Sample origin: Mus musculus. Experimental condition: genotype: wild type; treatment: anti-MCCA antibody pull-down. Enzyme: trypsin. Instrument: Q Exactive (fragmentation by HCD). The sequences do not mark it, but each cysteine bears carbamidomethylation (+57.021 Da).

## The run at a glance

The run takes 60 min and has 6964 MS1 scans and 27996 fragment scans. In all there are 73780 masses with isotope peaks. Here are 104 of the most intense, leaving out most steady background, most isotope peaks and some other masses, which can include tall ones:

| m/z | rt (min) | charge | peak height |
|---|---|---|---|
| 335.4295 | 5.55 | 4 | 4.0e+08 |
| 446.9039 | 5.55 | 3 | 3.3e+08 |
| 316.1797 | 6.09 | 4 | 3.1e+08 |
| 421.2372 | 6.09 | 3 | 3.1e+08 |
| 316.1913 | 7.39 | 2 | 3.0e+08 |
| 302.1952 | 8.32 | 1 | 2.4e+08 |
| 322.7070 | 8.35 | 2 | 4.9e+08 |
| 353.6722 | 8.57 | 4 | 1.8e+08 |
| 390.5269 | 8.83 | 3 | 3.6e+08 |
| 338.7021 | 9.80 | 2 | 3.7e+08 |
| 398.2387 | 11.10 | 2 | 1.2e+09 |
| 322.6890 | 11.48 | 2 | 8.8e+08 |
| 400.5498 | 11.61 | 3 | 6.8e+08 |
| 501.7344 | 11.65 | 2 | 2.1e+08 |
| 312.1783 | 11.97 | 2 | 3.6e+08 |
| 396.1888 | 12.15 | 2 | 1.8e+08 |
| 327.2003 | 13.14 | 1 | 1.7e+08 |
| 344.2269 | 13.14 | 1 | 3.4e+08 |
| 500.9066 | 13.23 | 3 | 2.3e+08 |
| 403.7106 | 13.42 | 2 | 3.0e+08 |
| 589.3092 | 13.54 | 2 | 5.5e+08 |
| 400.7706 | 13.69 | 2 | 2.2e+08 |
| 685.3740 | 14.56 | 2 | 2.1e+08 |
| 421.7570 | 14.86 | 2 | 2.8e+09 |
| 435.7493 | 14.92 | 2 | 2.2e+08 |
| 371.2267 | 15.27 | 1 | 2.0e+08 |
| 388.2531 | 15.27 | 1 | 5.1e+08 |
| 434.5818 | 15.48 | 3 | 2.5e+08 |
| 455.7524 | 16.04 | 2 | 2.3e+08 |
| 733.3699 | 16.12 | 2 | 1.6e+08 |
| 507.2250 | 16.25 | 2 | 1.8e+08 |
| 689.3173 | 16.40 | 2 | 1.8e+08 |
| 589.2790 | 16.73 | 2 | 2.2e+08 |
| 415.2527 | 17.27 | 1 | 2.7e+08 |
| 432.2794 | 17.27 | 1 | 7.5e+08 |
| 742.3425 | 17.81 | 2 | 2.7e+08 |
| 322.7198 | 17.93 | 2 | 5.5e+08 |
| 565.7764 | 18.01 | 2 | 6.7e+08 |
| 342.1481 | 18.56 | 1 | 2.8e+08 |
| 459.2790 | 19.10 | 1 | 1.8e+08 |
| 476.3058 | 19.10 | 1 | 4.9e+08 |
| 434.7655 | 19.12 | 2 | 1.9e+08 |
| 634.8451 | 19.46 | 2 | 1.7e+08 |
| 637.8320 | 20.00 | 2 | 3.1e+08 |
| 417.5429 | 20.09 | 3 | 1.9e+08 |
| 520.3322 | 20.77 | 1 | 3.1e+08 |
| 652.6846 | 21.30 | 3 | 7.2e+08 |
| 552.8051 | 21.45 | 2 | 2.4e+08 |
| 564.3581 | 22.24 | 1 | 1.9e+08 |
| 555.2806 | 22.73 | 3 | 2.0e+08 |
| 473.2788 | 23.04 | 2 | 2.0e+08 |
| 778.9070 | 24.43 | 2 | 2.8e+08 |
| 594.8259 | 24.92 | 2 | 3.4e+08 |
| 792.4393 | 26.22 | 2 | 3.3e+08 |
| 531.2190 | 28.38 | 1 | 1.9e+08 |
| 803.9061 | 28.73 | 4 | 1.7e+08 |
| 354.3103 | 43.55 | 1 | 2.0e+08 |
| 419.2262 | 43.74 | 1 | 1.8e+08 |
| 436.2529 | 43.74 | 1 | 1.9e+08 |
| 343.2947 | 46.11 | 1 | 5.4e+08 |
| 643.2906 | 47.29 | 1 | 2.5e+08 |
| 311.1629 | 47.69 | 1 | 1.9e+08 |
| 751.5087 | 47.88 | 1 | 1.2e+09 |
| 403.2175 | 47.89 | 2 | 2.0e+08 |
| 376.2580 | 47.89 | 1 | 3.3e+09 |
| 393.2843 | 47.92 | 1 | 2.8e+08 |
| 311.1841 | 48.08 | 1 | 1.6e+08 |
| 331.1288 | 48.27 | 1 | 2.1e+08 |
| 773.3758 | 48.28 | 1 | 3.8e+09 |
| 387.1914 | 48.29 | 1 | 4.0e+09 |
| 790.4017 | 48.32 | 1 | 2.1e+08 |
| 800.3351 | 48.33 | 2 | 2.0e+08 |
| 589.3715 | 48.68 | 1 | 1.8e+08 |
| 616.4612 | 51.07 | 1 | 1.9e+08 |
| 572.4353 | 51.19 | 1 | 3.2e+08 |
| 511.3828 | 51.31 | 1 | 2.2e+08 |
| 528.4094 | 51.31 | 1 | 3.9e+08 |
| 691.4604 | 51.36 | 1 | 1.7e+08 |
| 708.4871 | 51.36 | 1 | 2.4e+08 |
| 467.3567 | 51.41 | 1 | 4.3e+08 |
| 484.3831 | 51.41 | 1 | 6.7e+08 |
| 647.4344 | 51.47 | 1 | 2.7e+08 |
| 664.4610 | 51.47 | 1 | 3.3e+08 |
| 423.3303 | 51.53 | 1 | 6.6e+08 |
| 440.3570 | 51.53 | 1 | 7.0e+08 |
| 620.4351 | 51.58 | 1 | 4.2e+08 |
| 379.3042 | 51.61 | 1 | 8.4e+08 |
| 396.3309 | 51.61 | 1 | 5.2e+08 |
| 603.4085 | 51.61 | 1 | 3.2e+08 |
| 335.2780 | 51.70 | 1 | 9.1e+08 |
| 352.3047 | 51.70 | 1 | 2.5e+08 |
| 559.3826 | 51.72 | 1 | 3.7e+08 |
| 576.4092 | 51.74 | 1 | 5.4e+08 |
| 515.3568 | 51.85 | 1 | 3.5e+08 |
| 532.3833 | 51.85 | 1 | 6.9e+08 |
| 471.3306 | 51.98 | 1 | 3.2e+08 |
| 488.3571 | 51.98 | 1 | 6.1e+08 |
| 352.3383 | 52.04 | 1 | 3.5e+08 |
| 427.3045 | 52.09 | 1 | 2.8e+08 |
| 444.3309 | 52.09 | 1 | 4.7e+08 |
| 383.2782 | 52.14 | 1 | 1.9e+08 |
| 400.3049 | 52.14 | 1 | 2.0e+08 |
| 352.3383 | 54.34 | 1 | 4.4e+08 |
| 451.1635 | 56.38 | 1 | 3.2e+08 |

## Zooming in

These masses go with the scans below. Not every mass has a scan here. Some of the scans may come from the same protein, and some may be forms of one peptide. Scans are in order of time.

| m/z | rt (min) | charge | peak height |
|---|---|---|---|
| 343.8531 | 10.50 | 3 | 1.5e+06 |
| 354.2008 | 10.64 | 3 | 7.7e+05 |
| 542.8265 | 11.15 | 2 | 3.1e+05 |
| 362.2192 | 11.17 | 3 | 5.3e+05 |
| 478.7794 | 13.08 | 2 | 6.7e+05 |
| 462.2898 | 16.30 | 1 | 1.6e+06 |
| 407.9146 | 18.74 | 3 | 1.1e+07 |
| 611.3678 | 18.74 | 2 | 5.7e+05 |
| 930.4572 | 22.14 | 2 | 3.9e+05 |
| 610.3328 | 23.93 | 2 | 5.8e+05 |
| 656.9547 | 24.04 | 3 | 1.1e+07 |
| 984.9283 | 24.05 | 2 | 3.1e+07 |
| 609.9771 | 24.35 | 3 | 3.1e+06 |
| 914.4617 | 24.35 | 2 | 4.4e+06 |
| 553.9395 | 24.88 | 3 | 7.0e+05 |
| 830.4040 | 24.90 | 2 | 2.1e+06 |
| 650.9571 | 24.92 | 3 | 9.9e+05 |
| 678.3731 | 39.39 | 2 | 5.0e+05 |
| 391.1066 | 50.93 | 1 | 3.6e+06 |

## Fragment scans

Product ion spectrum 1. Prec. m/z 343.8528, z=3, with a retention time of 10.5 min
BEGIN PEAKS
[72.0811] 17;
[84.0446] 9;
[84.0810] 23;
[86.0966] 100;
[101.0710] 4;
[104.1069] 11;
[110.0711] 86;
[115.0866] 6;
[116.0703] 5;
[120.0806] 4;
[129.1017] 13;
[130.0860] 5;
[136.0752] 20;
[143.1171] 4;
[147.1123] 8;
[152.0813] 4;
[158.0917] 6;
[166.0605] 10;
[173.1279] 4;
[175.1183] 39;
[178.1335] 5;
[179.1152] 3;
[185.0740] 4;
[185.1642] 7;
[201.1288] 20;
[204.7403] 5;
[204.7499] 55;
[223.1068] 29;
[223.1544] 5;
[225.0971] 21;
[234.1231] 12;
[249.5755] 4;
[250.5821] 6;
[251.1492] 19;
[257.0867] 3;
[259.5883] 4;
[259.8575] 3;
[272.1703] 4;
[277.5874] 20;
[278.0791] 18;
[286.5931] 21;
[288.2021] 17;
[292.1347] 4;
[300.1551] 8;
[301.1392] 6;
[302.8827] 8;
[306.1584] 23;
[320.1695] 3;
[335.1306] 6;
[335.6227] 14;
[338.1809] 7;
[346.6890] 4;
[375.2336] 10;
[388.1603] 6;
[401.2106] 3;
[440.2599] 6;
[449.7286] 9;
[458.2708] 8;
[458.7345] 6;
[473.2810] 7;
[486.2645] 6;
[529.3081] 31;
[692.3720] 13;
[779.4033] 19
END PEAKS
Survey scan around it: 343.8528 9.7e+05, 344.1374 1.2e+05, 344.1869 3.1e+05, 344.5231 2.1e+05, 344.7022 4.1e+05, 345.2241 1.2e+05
Leading candidate: LHSYAT(-18.01)SIR (prob. 85%); else LHSYATS(-18.01)IR (prob. 5%)
The fragments leave the site open.
Labelled peaks under the best match: immonium L/I at 86.0966; immonium H at 110.0711; y(1) at 175.1183; y(5) at 529.3081; y(8) 3+ at 306.1584; internal HS at 225.0971; immonium Y at 136.0752; b(2) at 251.1492; y(7) at 779.4033; y(2) at 288.2021; y(6) at 692.3720; y(3) at 375.2336; y(8)-H2O 2+ at 449.7286; y(4) at 458.2708; b(3) at 338.1809; internal HSY at 388.1603; y(1)-NH3 at 158.0917; y(8) 2+ at 458.7345; y(4)-H2O at 440.2599; a(2) at 223.1544; y(6) 2+ at 346.6890; y(3)-H2O 2+ at 179.1152; b(3)-H2O at 320.1695

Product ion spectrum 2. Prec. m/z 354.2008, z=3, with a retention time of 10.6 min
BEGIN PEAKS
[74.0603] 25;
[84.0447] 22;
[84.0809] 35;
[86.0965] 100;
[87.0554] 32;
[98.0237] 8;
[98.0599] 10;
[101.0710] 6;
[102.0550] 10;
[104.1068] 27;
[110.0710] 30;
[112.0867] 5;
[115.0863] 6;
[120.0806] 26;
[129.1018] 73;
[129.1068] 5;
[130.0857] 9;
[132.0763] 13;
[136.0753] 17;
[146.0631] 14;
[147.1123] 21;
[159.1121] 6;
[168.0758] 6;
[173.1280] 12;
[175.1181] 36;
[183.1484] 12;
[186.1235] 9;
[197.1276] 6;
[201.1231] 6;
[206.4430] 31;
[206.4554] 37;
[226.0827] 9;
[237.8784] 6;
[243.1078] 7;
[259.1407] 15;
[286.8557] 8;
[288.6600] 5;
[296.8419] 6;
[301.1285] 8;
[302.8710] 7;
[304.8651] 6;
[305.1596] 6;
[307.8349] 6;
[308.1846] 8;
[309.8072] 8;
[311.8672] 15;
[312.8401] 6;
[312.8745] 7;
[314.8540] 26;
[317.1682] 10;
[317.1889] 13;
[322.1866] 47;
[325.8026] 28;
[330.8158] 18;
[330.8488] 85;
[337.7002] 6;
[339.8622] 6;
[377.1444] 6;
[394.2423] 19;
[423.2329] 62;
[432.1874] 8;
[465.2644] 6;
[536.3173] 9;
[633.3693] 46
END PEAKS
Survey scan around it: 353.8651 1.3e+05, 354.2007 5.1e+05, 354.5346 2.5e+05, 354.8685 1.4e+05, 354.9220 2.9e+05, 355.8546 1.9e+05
Leading candidate: NQGKPLTFR (prob. 99%)
Labelled peaks: immonium L/I at 86.0965; y(3) at 423.2329; y(2) at 322.1866; y(5) at 633.3693; y(1) at 175.1181; immonium K-NH3 at 84.0809; a(1) at 87.0554; immonium F at 120.0806; immonium T at 74.0603; immonium Q-NH3 at 84.0447; y(5) 2+ at 317.1889; b(2)-NH3 at 226.0827; y(4) at 536.3173; y(5)-H2O 2+ at 308.1846; b(2) at 243.1078; immonium Q at 101.0710; y(2)-NH3 at 305.1596; y(8)-NH3 2+ at 465.2644; immonium R-NH3 at 112.0867

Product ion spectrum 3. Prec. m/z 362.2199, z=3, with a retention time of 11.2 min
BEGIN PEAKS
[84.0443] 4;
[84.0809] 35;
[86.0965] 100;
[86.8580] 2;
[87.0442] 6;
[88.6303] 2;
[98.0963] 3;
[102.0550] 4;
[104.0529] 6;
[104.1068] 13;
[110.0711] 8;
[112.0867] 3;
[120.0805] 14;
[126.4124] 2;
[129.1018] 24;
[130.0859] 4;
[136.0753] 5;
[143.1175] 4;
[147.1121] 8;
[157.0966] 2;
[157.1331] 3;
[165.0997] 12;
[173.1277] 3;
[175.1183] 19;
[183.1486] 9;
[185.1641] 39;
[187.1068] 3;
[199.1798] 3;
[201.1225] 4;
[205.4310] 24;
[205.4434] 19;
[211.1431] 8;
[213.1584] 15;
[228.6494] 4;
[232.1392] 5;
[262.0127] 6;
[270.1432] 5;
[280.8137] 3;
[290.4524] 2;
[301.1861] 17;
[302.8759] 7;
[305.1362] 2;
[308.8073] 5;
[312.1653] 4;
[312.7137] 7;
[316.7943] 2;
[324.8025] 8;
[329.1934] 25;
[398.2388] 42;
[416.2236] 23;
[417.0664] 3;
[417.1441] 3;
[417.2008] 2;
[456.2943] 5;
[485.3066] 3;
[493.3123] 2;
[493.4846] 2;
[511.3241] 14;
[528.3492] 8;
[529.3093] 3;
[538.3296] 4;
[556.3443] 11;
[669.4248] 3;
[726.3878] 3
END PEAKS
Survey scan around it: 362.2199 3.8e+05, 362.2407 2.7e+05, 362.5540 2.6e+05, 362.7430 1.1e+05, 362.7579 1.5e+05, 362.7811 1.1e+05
Leading candidate: KVLSGALSPGR (prob. 99%)
Labelled peaks: immonium L/I at 86.0965; immonium K-NH3 at 84.0809; y(3) at 329.1934; y(4) at 416.2236; y(1) at 175.1183; y(3) 2+ at 165.0997; b(6) at 556.3443; b(2)-NH3 at 211.1431; a(6) at 528.3492; y(2) at 232.1392; b(6)-H2O at 538.3296; y(3)-NH3 at 312.1653; y(5) at 529.3093; immonium R-NH3 at 112.0867; b(5) at 485.3066; y(8)-H2O at 726.3878; b(7) at 669.4248

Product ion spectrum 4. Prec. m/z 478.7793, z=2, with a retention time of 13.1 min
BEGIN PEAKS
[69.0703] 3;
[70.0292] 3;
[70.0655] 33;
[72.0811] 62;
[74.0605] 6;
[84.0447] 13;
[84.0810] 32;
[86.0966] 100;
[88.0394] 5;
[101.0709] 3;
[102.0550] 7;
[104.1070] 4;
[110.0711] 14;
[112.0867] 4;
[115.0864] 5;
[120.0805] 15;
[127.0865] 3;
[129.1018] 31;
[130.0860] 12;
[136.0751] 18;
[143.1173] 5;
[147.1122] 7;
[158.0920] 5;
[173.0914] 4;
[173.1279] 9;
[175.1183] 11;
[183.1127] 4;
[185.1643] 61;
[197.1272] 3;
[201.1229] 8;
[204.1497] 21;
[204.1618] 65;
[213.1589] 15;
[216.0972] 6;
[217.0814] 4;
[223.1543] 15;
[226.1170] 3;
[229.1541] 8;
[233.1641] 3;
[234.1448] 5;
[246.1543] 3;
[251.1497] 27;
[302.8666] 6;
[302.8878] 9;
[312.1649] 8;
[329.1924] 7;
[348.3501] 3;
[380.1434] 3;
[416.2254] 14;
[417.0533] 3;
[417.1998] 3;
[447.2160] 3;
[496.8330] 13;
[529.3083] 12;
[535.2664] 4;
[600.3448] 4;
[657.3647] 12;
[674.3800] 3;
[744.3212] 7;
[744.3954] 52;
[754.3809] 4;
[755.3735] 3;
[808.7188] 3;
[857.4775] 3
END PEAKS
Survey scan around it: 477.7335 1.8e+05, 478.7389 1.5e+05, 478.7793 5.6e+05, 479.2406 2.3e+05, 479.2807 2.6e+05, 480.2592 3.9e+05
Against scan 3, the neutral mass is about 128.09 Da lighter. Shared peaks include that scan's y(1), y(3), y(4) and y(5).
Leading candidate: VLSGALSPGR (prob. 99%)
Labelled peaks: immonium L/I at 86.0966; immonium V at 72.0811; a(2) at 185.1643; y(8) at 744.3954; immonium P at 70.0655; b(2) at 213.1589; y(4) at 416.2254; y(7) at 657.3647; y(5) at 529.3083; y(1) at 175.1183; internal LS-CO at 173.1279; y(3)-NH3 at 312.1649; internal LS at 201.1229; y(3) at 329.1924; internal SGA at 216.0972; y(1)-NH3 at 158.0920; y(6) at 600.3448; immonium R-NH3 at 112.0867; internal LS-H2O at 183.1127; y(9) at 857.4775

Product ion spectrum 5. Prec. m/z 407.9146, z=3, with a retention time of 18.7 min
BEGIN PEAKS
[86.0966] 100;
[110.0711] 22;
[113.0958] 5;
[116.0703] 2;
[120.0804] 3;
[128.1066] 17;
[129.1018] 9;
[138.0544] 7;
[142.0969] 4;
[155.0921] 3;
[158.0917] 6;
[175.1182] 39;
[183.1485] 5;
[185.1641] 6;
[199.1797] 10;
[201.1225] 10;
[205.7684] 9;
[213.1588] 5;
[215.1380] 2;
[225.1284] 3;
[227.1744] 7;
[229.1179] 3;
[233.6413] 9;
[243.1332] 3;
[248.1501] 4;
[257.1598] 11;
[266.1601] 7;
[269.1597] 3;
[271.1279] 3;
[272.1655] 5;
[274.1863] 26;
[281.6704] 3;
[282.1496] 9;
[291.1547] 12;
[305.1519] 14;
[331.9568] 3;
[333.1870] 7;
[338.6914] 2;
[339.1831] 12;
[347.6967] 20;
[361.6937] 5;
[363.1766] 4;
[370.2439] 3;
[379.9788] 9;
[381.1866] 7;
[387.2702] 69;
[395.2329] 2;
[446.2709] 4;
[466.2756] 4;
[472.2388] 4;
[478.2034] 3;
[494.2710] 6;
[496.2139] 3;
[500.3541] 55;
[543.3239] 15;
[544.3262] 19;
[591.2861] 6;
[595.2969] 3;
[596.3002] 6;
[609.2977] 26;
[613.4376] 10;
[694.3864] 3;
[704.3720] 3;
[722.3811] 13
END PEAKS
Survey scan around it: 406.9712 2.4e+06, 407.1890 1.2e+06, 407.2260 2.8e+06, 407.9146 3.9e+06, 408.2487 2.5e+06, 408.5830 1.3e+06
Leading candidate: HKDIDILIVR (prob. 99%)
Labelled peaks: immonium L/I at 86.0966; y(3) at 387.2702; y(4) at 500.3541; y(1) at 175.1182; y(2) at 274.1863; b(5) at 609.2977; immonium H at 110.0711; b(5) 2+ at 305.1519; b(6) at 722.3811; y(2)-NH3 at 257.1598; internal DI-CO at 201.1225; y(5) at 613.4376; internal IL-CO at 199.1797; b(3) at 381.1866; b(2) at 266.1601; internal IL at 227.1744; b(4) at 494.2710; b(5)-H2O at 591.2861; internal IV-CO at 185.1641; y(1)-NH3 at 158.0917; b(6) 2+ at 361.6937; internal IV at 213.1588; internal KDID at 472.2388; b(3)-H2O at 363.1766; a(4) at 466.2756; b(2)-H2O at 248.1501; a(6) at 694.3864; b(6)-H2O at 704.3720; y(3)-NH3 at 370.2439; internal DI at 229.1179

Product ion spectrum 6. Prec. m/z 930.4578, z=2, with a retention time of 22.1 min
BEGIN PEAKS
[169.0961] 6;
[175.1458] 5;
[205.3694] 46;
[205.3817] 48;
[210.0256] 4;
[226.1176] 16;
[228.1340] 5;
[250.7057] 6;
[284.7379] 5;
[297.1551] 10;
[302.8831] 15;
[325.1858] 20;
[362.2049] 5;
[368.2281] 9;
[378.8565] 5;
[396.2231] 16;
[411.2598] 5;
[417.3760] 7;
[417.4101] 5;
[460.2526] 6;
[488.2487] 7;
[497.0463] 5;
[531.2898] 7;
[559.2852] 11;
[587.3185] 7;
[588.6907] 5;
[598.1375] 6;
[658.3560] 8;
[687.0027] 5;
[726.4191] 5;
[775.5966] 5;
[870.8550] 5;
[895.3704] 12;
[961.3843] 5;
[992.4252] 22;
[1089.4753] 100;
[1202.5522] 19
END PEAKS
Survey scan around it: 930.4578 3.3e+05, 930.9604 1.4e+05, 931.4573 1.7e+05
Leading candidate: APQVYVLPPP(+15.99)EEEM(+15.99)TK (prob. 65%); else none of these (prob. 35%)
Labelled peaks: y(9) at 1089.4753; y(8) at 992.4252; internal PQV at 325.1858; y(10) at 1202.5522; b(4) at 396.2231; internal PQ at 226.1176; y(7) at 895.3704; b(5) at 559.2852; b(3) at 297.1551; a(4) at 368.2281; b(6) at 658.3560; internal PQVY at 488.2487; a(5) at 531.2898; internal PQVYV at 587.3185; b(2) at 169.0961; internal VYV at 362.2049; internal QV at 228.1340

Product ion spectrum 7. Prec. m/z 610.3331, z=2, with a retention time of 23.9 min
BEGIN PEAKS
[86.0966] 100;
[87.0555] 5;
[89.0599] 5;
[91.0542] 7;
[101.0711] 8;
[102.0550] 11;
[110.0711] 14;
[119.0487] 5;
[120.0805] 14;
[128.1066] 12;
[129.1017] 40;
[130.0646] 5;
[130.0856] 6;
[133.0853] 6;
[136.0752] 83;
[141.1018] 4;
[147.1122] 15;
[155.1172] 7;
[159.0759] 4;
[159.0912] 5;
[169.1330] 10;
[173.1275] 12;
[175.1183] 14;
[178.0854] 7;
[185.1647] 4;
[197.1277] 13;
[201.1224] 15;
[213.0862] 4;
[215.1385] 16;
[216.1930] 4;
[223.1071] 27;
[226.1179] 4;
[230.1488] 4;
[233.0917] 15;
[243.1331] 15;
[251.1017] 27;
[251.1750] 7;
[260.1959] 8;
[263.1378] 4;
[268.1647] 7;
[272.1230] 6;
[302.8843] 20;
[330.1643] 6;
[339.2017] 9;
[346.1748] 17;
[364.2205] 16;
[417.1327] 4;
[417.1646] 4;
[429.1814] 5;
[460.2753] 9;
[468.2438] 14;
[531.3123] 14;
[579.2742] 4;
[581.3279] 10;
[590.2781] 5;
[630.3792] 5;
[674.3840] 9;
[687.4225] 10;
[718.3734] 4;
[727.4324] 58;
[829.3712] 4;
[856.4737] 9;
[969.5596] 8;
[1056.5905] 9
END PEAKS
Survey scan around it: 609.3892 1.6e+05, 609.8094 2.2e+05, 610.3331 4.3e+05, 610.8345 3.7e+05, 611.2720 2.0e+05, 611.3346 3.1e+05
Leading candidate: YSLEPVAAELK (prob. 99%)
Labelled peaks: immonium L/I at 86.0966; immonium Y at 136.0752; y(7) at 727.4324; y(1)-H2O at 129.1017; a(2) at 223.1071; b(2) at 251.1017; b(3)-H2O at 346.1748; y(7) 2+ at 364.2205; internal LE-CO at 215.1385; internal LE at 243.1331; b(2)-H2O at 233.0917; internal SL at 201.1224; y(1) at 147.1122; internal PVAAE at 468.2438; y(5) at 531.3123; internal PV at 197.1277; internal SL-CO at 173.1275; immonium E at 102.0550; internal PV-CO at 169.1330; internal PVAAEL at 581.3279; internal PVAA at 339.2017; y(10) at 1056.5905; y(8) at 856.4737; y(4) at 460.2753; y(9) at 969.5596; y(2) at 260.1959; internal PVA at 268.1647; internal SLE at 330.1643; y(1)-NH3 at 130.0856; internal AAE at 272.1230; y(6) at 630.3792; b(5) at 590.2781

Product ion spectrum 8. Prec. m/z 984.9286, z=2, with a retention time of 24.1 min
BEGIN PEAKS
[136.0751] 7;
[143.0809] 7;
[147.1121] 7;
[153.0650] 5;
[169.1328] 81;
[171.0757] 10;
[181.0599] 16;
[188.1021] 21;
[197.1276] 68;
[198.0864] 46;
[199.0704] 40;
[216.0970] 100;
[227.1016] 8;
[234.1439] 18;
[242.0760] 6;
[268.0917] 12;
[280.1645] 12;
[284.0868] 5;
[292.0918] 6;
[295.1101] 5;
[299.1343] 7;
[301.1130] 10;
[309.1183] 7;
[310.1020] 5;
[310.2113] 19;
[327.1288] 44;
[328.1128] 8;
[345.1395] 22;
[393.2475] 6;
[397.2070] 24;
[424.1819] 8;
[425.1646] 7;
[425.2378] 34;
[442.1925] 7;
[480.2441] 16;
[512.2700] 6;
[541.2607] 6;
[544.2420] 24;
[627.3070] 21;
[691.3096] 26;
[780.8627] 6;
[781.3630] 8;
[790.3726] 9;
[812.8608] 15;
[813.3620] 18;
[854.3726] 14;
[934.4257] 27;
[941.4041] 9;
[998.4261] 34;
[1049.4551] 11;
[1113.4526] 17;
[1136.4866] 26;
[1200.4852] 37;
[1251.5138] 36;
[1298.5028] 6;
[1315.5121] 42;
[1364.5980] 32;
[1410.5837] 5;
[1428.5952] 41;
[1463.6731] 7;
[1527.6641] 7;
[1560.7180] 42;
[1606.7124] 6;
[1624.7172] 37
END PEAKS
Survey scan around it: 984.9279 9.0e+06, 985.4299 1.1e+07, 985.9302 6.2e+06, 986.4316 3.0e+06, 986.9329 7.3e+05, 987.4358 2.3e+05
Leading candidate: NTEPVLDSDGSYFM(+15.99)YSK (prob. 99%)
Labelled peaks: b(2) at 216.0970; internal PV-CO at 169.1328; internal PV at 197.1276; b(2)-H2O at 198.0864; b(3)-H2O at 327.1288; y(14)-CH4SO at 1560.7180; y(11) at 1315.5121; y(12) at 1428.5952; b(2)-NH3 at 199.0704; y(14) at 1624.7172; y(10) at 1200.4852; y(11)-CH4SO at 1251.5138; y(8) at 998.4261; internal PVLD at 425.2378; y(12)-CH4SO at 1364.5980; y(8)-CH4SO at 934.4257; y(5) at 691.3096; y(10)-CH4SO at 1136.4866; y(3) at 397.2070; y(4) at 544.2420; b(3) at 345.1395; a(2) at 188.1021; internal PVL at 310.2113; y(2) at 234.1439; y(14) 2+ iso1 at 813.3620; y(9) at 1113.4526; y(4)-CH4SO at 480.2441; y(14) 2+ at 812.8608; y(6) at 854.3726; y(9)-CH4SO at 1049.4551; y(7) at 941.4041; y(6)-CH4SO at 790.3726; b(4)-H2O at 424.1819; b(3)-NH3 at 328.1128; y(14)-CH4SO 2+ iso1 at 781.3630; internal EP at 227.1016; y(1) at 147.1121; b(4) at 442.1925; y(13) at 1527.6641; b(4)-NH3 at 425.1646; immonium Y at 136.0751; y(13)-CH4SO at 1463.6731; y(14)-CH4SO 2+ at 780.8627; b(5) at 541.2607; y(14)-H2O at 1606.7124; internal PVLDS at 512.2700; y(12)-H2O at 1410.5837; internal FM(+15.99) at 295.1101

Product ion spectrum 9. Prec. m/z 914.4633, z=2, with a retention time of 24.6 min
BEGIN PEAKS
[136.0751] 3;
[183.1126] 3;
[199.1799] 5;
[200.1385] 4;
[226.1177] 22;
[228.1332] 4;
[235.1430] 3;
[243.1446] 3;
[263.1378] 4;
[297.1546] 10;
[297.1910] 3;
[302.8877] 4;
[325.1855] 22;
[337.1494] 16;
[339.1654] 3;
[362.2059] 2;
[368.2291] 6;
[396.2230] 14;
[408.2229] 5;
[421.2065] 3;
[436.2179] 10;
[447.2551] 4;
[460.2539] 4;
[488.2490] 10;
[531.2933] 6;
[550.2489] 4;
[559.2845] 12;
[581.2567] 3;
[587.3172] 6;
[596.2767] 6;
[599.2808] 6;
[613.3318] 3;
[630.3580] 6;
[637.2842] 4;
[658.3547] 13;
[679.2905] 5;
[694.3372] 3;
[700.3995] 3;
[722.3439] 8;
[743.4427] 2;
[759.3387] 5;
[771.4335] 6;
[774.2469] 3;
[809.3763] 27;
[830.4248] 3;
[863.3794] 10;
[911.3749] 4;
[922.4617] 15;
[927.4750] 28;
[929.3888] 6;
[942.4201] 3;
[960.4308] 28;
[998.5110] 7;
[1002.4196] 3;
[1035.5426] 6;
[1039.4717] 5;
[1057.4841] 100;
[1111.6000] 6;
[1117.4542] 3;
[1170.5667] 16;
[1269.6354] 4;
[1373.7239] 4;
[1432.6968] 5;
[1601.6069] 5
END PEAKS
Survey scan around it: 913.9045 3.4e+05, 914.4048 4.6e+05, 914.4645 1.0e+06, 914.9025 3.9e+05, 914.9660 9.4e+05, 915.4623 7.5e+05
Leading candidate: APQVYVLPPPEEEMTK (prob. 99%)
Labelled peaks: y(9) at 1057.4841; y(8) at 960.4308; internal PQ at 226.1177; internal PQV at 325.1855; y(10) at 1170.5667; b(4) at 396.2230; b(6) at 658.3547; b(5) at 559.2845; b(3) at 297.1546; y(7) at 863.3794; internal PQVY at 488.2490; a(6) at 630.3580; a(5) at 531.2933; a(4) at 368.2291; internal PQVYV at 587.3172; b(7) at 771.4335; internal PPPEEE at 679.2905; y(12) at 1432.6968; y(9)-H2O at 1039.4717; y(11) at 1269.6354; internal PPPEE at 550.2489; internal QV-CO at 200.1385; y(5) at 637.2842; internal VY at 263.1378; internal QV at 228.1332; y(8)-H2O at 942.4201; internal PQVYVL at 700.3995; immonium Y at 136.0751; internal VY-CO at 235.1430; internal PPPE at 421.2065; a(7) at 743.4427; internal VYV at 362.2059

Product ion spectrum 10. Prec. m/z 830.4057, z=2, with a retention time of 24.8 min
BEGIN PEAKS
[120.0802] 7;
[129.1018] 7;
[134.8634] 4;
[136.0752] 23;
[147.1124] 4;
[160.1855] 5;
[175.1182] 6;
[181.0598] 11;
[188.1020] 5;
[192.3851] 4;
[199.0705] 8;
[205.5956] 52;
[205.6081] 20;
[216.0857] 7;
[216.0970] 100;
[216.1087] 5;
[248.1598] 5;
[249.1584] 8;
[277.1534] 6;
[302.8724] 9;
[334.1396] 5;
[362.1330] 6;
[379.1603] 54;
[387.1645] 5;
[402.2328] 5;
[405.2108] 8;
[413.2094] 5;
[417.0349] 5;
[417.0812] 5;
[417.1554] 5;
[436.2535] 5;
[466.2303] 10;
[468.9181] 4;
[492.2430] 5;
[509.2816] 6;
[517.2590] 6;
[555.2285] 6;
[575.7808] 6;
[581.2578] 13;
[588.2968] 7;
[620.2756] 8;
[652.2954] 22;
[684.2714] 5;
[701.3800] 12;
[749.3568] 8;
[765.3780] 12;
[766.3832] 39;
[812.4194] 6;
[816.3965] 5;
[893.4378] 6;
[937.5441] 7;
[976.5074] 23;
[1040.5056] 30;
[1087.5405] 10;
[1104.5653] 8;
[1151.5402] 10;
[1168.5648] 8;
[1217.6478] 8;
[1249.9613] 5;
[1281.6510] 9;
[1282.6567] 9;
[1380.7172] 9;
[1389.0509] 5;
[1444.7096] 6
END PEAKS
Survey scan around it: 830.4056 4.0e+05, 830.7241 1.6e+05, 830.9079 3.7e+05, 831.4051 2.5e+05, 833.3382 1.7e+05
Leading candidate: SQYLQFQLADM(+15.99)ATK (prob. 99%)
Labelled peaks: b(2) at 216.0970; b(3) at 379.1603; y(9) at 1040.5056; immonium Y at 136.0752; y(9)-CH4SO at 976.5074; y(6) at 652.2954; y(5) at 581.2578; y(7) at 765.3780; y(7)-CH4SO at 701.3800; y(10)-NH3 at 1151.5402; y(4) at 466.2303; y(11) iso1 at 1282.6567; y(11) at 1281.6510; y(12)-CH4SO at 1380.7172; y(10)-CH4SO at 1104.5653; b(2)-NH3 at 199.0705; b(6)-H2O at 749.3568; internal QYL at 405.2108; y(11)-CH4SO at 1217.6478; y(10) at 1168.5648; internal YL-CO at 249.1584; immonium F at 120.0802; y(6)-CH4SO at 588.2968; y(1)-H2O at 129.1018; internal YL at 277.1534; b(3)-NH3 at 362.1330; y(8) at 893.4378; y(12) at 1444.7096; y(10)-H2O 2+ at 575.7808; y(5)-CH4SO at 517.2590; b(4) at 492.2430; a(2) at 188.1020; y(4)-CH4SO at 402.2328; y(2) at 248.1598; y(1) at 147.1124

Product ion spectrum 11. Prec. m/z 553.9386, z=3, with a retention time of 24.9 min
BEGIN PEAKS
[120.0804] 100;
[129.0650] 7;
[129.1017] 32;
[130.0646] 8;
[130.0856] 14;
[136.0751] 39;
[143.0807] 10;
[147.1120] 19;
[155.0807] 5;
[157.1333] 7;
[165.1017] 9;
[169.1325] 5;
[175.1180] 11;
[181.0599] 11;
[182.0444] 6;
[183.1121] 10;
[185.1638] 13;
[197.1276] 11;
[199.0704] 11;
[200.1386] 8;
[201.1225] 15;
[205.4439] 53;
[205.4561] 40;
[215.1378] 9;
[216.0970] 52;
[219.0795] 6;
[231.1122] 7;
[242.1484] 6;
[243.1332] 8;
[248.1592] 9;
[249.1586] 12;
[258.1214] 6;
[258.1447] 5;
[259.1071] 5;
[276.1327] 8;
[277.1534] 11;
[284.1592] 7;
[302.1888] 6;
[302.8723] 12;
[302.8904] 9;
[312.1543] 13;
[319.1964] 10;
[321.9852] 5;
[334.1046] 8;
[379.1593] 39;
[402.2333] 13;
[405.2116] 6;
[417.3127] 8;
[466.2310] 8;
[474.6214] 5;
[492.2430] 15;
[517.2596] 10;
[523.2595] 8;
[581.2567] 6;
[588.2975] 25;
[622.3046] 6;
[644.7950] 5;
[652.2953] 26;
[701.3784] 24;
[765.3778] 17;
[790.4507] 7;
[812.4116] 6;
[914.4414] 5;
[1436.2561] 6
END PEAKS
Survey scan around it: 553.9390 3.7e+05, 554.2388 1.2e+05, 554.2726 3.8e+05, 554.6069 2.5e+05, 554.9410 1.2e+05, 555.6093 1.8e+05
Same neutral mass as scan 10, at another charge and at about the same time. Shared peaks include scan 10's b(3), b(4), y(1), y(2), y(4), y(5), y(6) and y(7).
Leading candidate: SQYLQFQLADM(+15.99)ATK (prob. 99%)
Labelled peaks: immonium F at 120.0804; b(2) at 216.0970; immonium Y at 136.0751; b(3) at 379.1593; y(1)-H2O at 129.1017; y(6) at 652.2953; y(6)-CH4SO at 588.2975; y(7)-CH4SO at 701.3784; y(1) at 147.1120; y(7) at 765.3778; b(4) at 492.2430; y(1)-NH3 at 130.0856; y(4)-CH4SO at 402.2333; internal YL-CO at 249.1586; internal YL at 277.1534; b(2)-NH3 at 199.0704; y(3) at 319.1964; y(5)-CH4SO at 517.2596; y(2) at 248.1592; y(4) at 466.2310; internal QF at 276.1327; internal ADM(+15.99) at 334.1046; internal LQ at 242.1484; y(5) at 581.2567; internal M(+15.99)A at 219.0795; internal QYL at 405.2116

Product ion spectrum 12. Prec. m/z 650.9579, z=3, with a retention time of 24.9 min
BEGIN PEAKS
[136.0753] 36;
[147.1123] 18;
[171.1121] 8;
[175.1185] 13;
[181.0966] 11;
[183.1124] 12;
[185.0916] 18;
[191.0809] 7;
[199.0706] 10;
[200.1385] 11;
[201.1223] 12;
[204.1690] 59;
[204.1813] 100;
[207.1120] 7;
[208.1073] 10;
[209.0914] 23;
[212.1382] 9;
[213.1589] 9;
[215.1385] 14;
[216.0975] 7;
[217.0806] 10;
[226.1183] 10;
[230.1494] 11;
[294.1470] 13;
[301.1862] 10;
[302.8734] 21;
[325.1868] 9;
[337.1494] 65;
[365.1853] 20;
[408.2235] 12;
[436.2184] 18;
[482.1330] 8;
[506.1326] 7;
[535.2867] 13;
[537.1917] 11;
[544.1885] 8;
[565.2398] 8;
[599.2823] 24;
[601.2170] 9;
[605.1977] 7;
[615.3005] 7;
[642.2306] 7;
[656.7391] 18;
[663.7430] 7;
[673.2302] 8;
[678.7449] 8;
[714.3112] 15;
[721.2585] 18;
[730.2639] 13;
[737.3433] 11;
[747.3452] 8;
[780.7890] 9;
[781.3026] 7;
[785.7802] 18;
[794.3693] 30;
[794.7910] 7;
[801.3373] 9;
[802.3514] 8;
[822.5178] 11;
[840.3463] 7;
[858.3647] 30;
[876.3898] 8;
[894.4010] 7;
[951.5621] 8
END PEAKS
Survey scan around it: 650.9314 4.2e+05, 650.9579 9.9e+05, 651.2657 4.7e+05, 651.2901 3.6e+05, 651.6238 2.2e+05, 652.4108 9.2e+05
Leading candidate: LGSFCLSEAGAGSDSFAM(+15.99)K (prob. 99%)
Labelled peaks: y(8)-CH4SO at 794.3693; y(8) at 858.3647; y(5) at 599.2823; y(3) at 365.1853; y(1) at 147.1123; y(6) at 714.3112; y(5)-CH4SO at 535.2867; y(2) at 294.1470; y(7)-CH4SO at 737.3433; a(3) at 230.1494; y(3)-CH4SO at 301.1862; y(7) at 801.3373; b(7)-H2O at 747.3452; b(2) at 171.1121; b(5) at 565.2398; b(8)-H2O at 876.3898; y(8)-H2O at 840.3463; b(8) at 894.4010

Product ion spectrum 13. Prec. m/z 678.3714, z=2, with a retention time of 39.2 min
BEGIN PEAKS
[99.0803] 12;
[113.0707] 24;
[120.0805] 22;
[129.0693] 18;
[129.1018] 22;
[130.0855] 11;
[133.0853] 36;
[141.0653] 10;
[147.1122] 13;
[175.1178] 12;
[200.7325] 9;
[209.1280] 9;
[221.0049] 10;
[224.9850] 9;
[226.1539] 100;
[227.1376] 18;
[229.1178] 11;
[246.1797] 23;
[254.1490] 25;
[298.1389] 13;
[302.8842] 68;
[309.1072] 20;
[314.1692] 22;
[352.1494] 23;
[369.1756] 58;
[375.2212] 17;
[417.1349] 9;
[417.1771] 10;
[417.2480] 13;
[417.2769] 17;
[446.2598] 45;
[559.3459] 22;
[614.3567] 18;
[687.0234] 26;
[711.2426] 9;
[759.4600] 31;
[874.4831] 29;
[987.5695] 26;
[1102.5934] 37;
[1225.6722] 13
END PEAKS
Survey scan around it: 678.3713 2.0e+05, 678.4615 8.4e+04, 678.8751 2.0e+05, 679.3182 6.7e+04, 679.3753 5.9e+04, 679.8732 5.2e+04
Leading candidate: (+26.02)-NLDLDSIIAEVK (prob. 80%); else none of these (prob. 20%)
Labelled peaks: a(2) at 226.1539; b(3) at 369.1756; y(4) at 446.2598; y(10) at 1102.5934; y(7) at 759.4600; y(8) at 874.4831; y(9) at 987.5695; b(2) at 254.1490; a(1) at 113.0707; b(3)-NH3 at 352.1494; y(2) at 246.1797; y(5) at 559.3459; internal IAE at 314.1692; y(1)-H2O at 129.1018; y(3) at 375.2212; y(1) at 147.1122; internal LD at 229.1178; y(1)-NH3 at 130.0855; b(1) at 141.0653

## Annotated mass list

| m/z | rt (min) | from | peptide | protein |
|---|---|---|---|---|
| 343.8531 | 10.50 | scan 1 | LHSYAT(-18.01)SIR (site uncertain) | Idh3g |
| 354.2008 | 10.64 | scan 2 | NQGKPLTFR | Mmaa |
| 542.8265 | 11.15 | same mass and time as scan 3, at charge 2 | KVLSGALSPGR | Mmaa |
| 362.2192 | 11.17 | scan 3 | KVLSGALSPGR | Mmaa |
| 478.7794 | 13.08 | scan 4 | VLSGALSPGR | Mmaa |
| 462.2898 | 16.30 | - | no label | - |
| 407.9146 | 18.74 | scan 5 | HKDIDILIVR | Idh3g |
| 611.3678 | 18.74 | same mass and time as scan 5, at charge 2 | HKDIDILIVR | Idh3g |
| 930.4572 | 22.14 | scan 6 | APQVYVLPPP(+15.99)EEEM(+15.99)TK (uncertain) | Ighg2a (or a close relative), if the peptide is right |
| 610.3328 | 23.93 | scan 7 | YSLEPVAAELK | Pgk1 |
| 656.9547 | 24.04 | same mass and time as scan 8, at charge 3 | NTEPVLDSDGSYFM(+15.99)YSK | Ighg2a (or a close relative) |
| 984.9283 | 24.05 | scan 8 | NTEPVLDSDGSYFM(+15.99)YSK | Ighg2a (or a close relative) |
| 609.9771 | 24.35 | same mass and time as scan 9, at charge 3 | APQVYVLPPPEEEMTK | Ighg2a (or a close relative) |
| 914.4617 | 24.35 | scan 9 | APQVYVLPPPEEEMTK | Ighg2a (or a close relative) |
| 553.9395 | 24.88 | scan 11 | SQYLQFQLADM(+15.99)ATK | Acad8 |
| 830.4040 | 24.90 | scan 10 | SQYLQFQLADM(+15.99)ATK | Acad8 |
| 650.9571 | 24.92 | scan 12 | LGSFCLSEAGAGSDSFAM(+15.99)K | Acadsb |
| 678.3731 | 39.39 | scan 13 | (+26.02)-NLDLDSIIAEVK (uncertain) | KRT2 of Homo sapiens (or a close relative), a contaminant, if the peptide is right |
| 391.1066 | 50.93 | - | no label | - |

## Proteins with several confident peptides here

- Scans 1 and 5: 2 peptides of Isocitrate dehydrogenase [NAD] subunit gamma 1, mitochondrial (Idh3g, P70404). These scans cover residues 158-167 and 341-349 of its 393 residues.
- Scans 2, 3 and 4: 3 peptides of Methylmalonic aciduria type A homolog, mitochondrial (Mmaa, Q8C7H1). These scans cover residues 134-142 and 392-402 of its 415 residues.
- Scans 8 and 9: 2 peptides of Immunoglobulin heavy constant gamma 2A (Ighg2a, P01865). These scans cover residues 227-242 and 275-291 of its 398 residues. Each could also come from a close relative. Scan 6 may belong here too.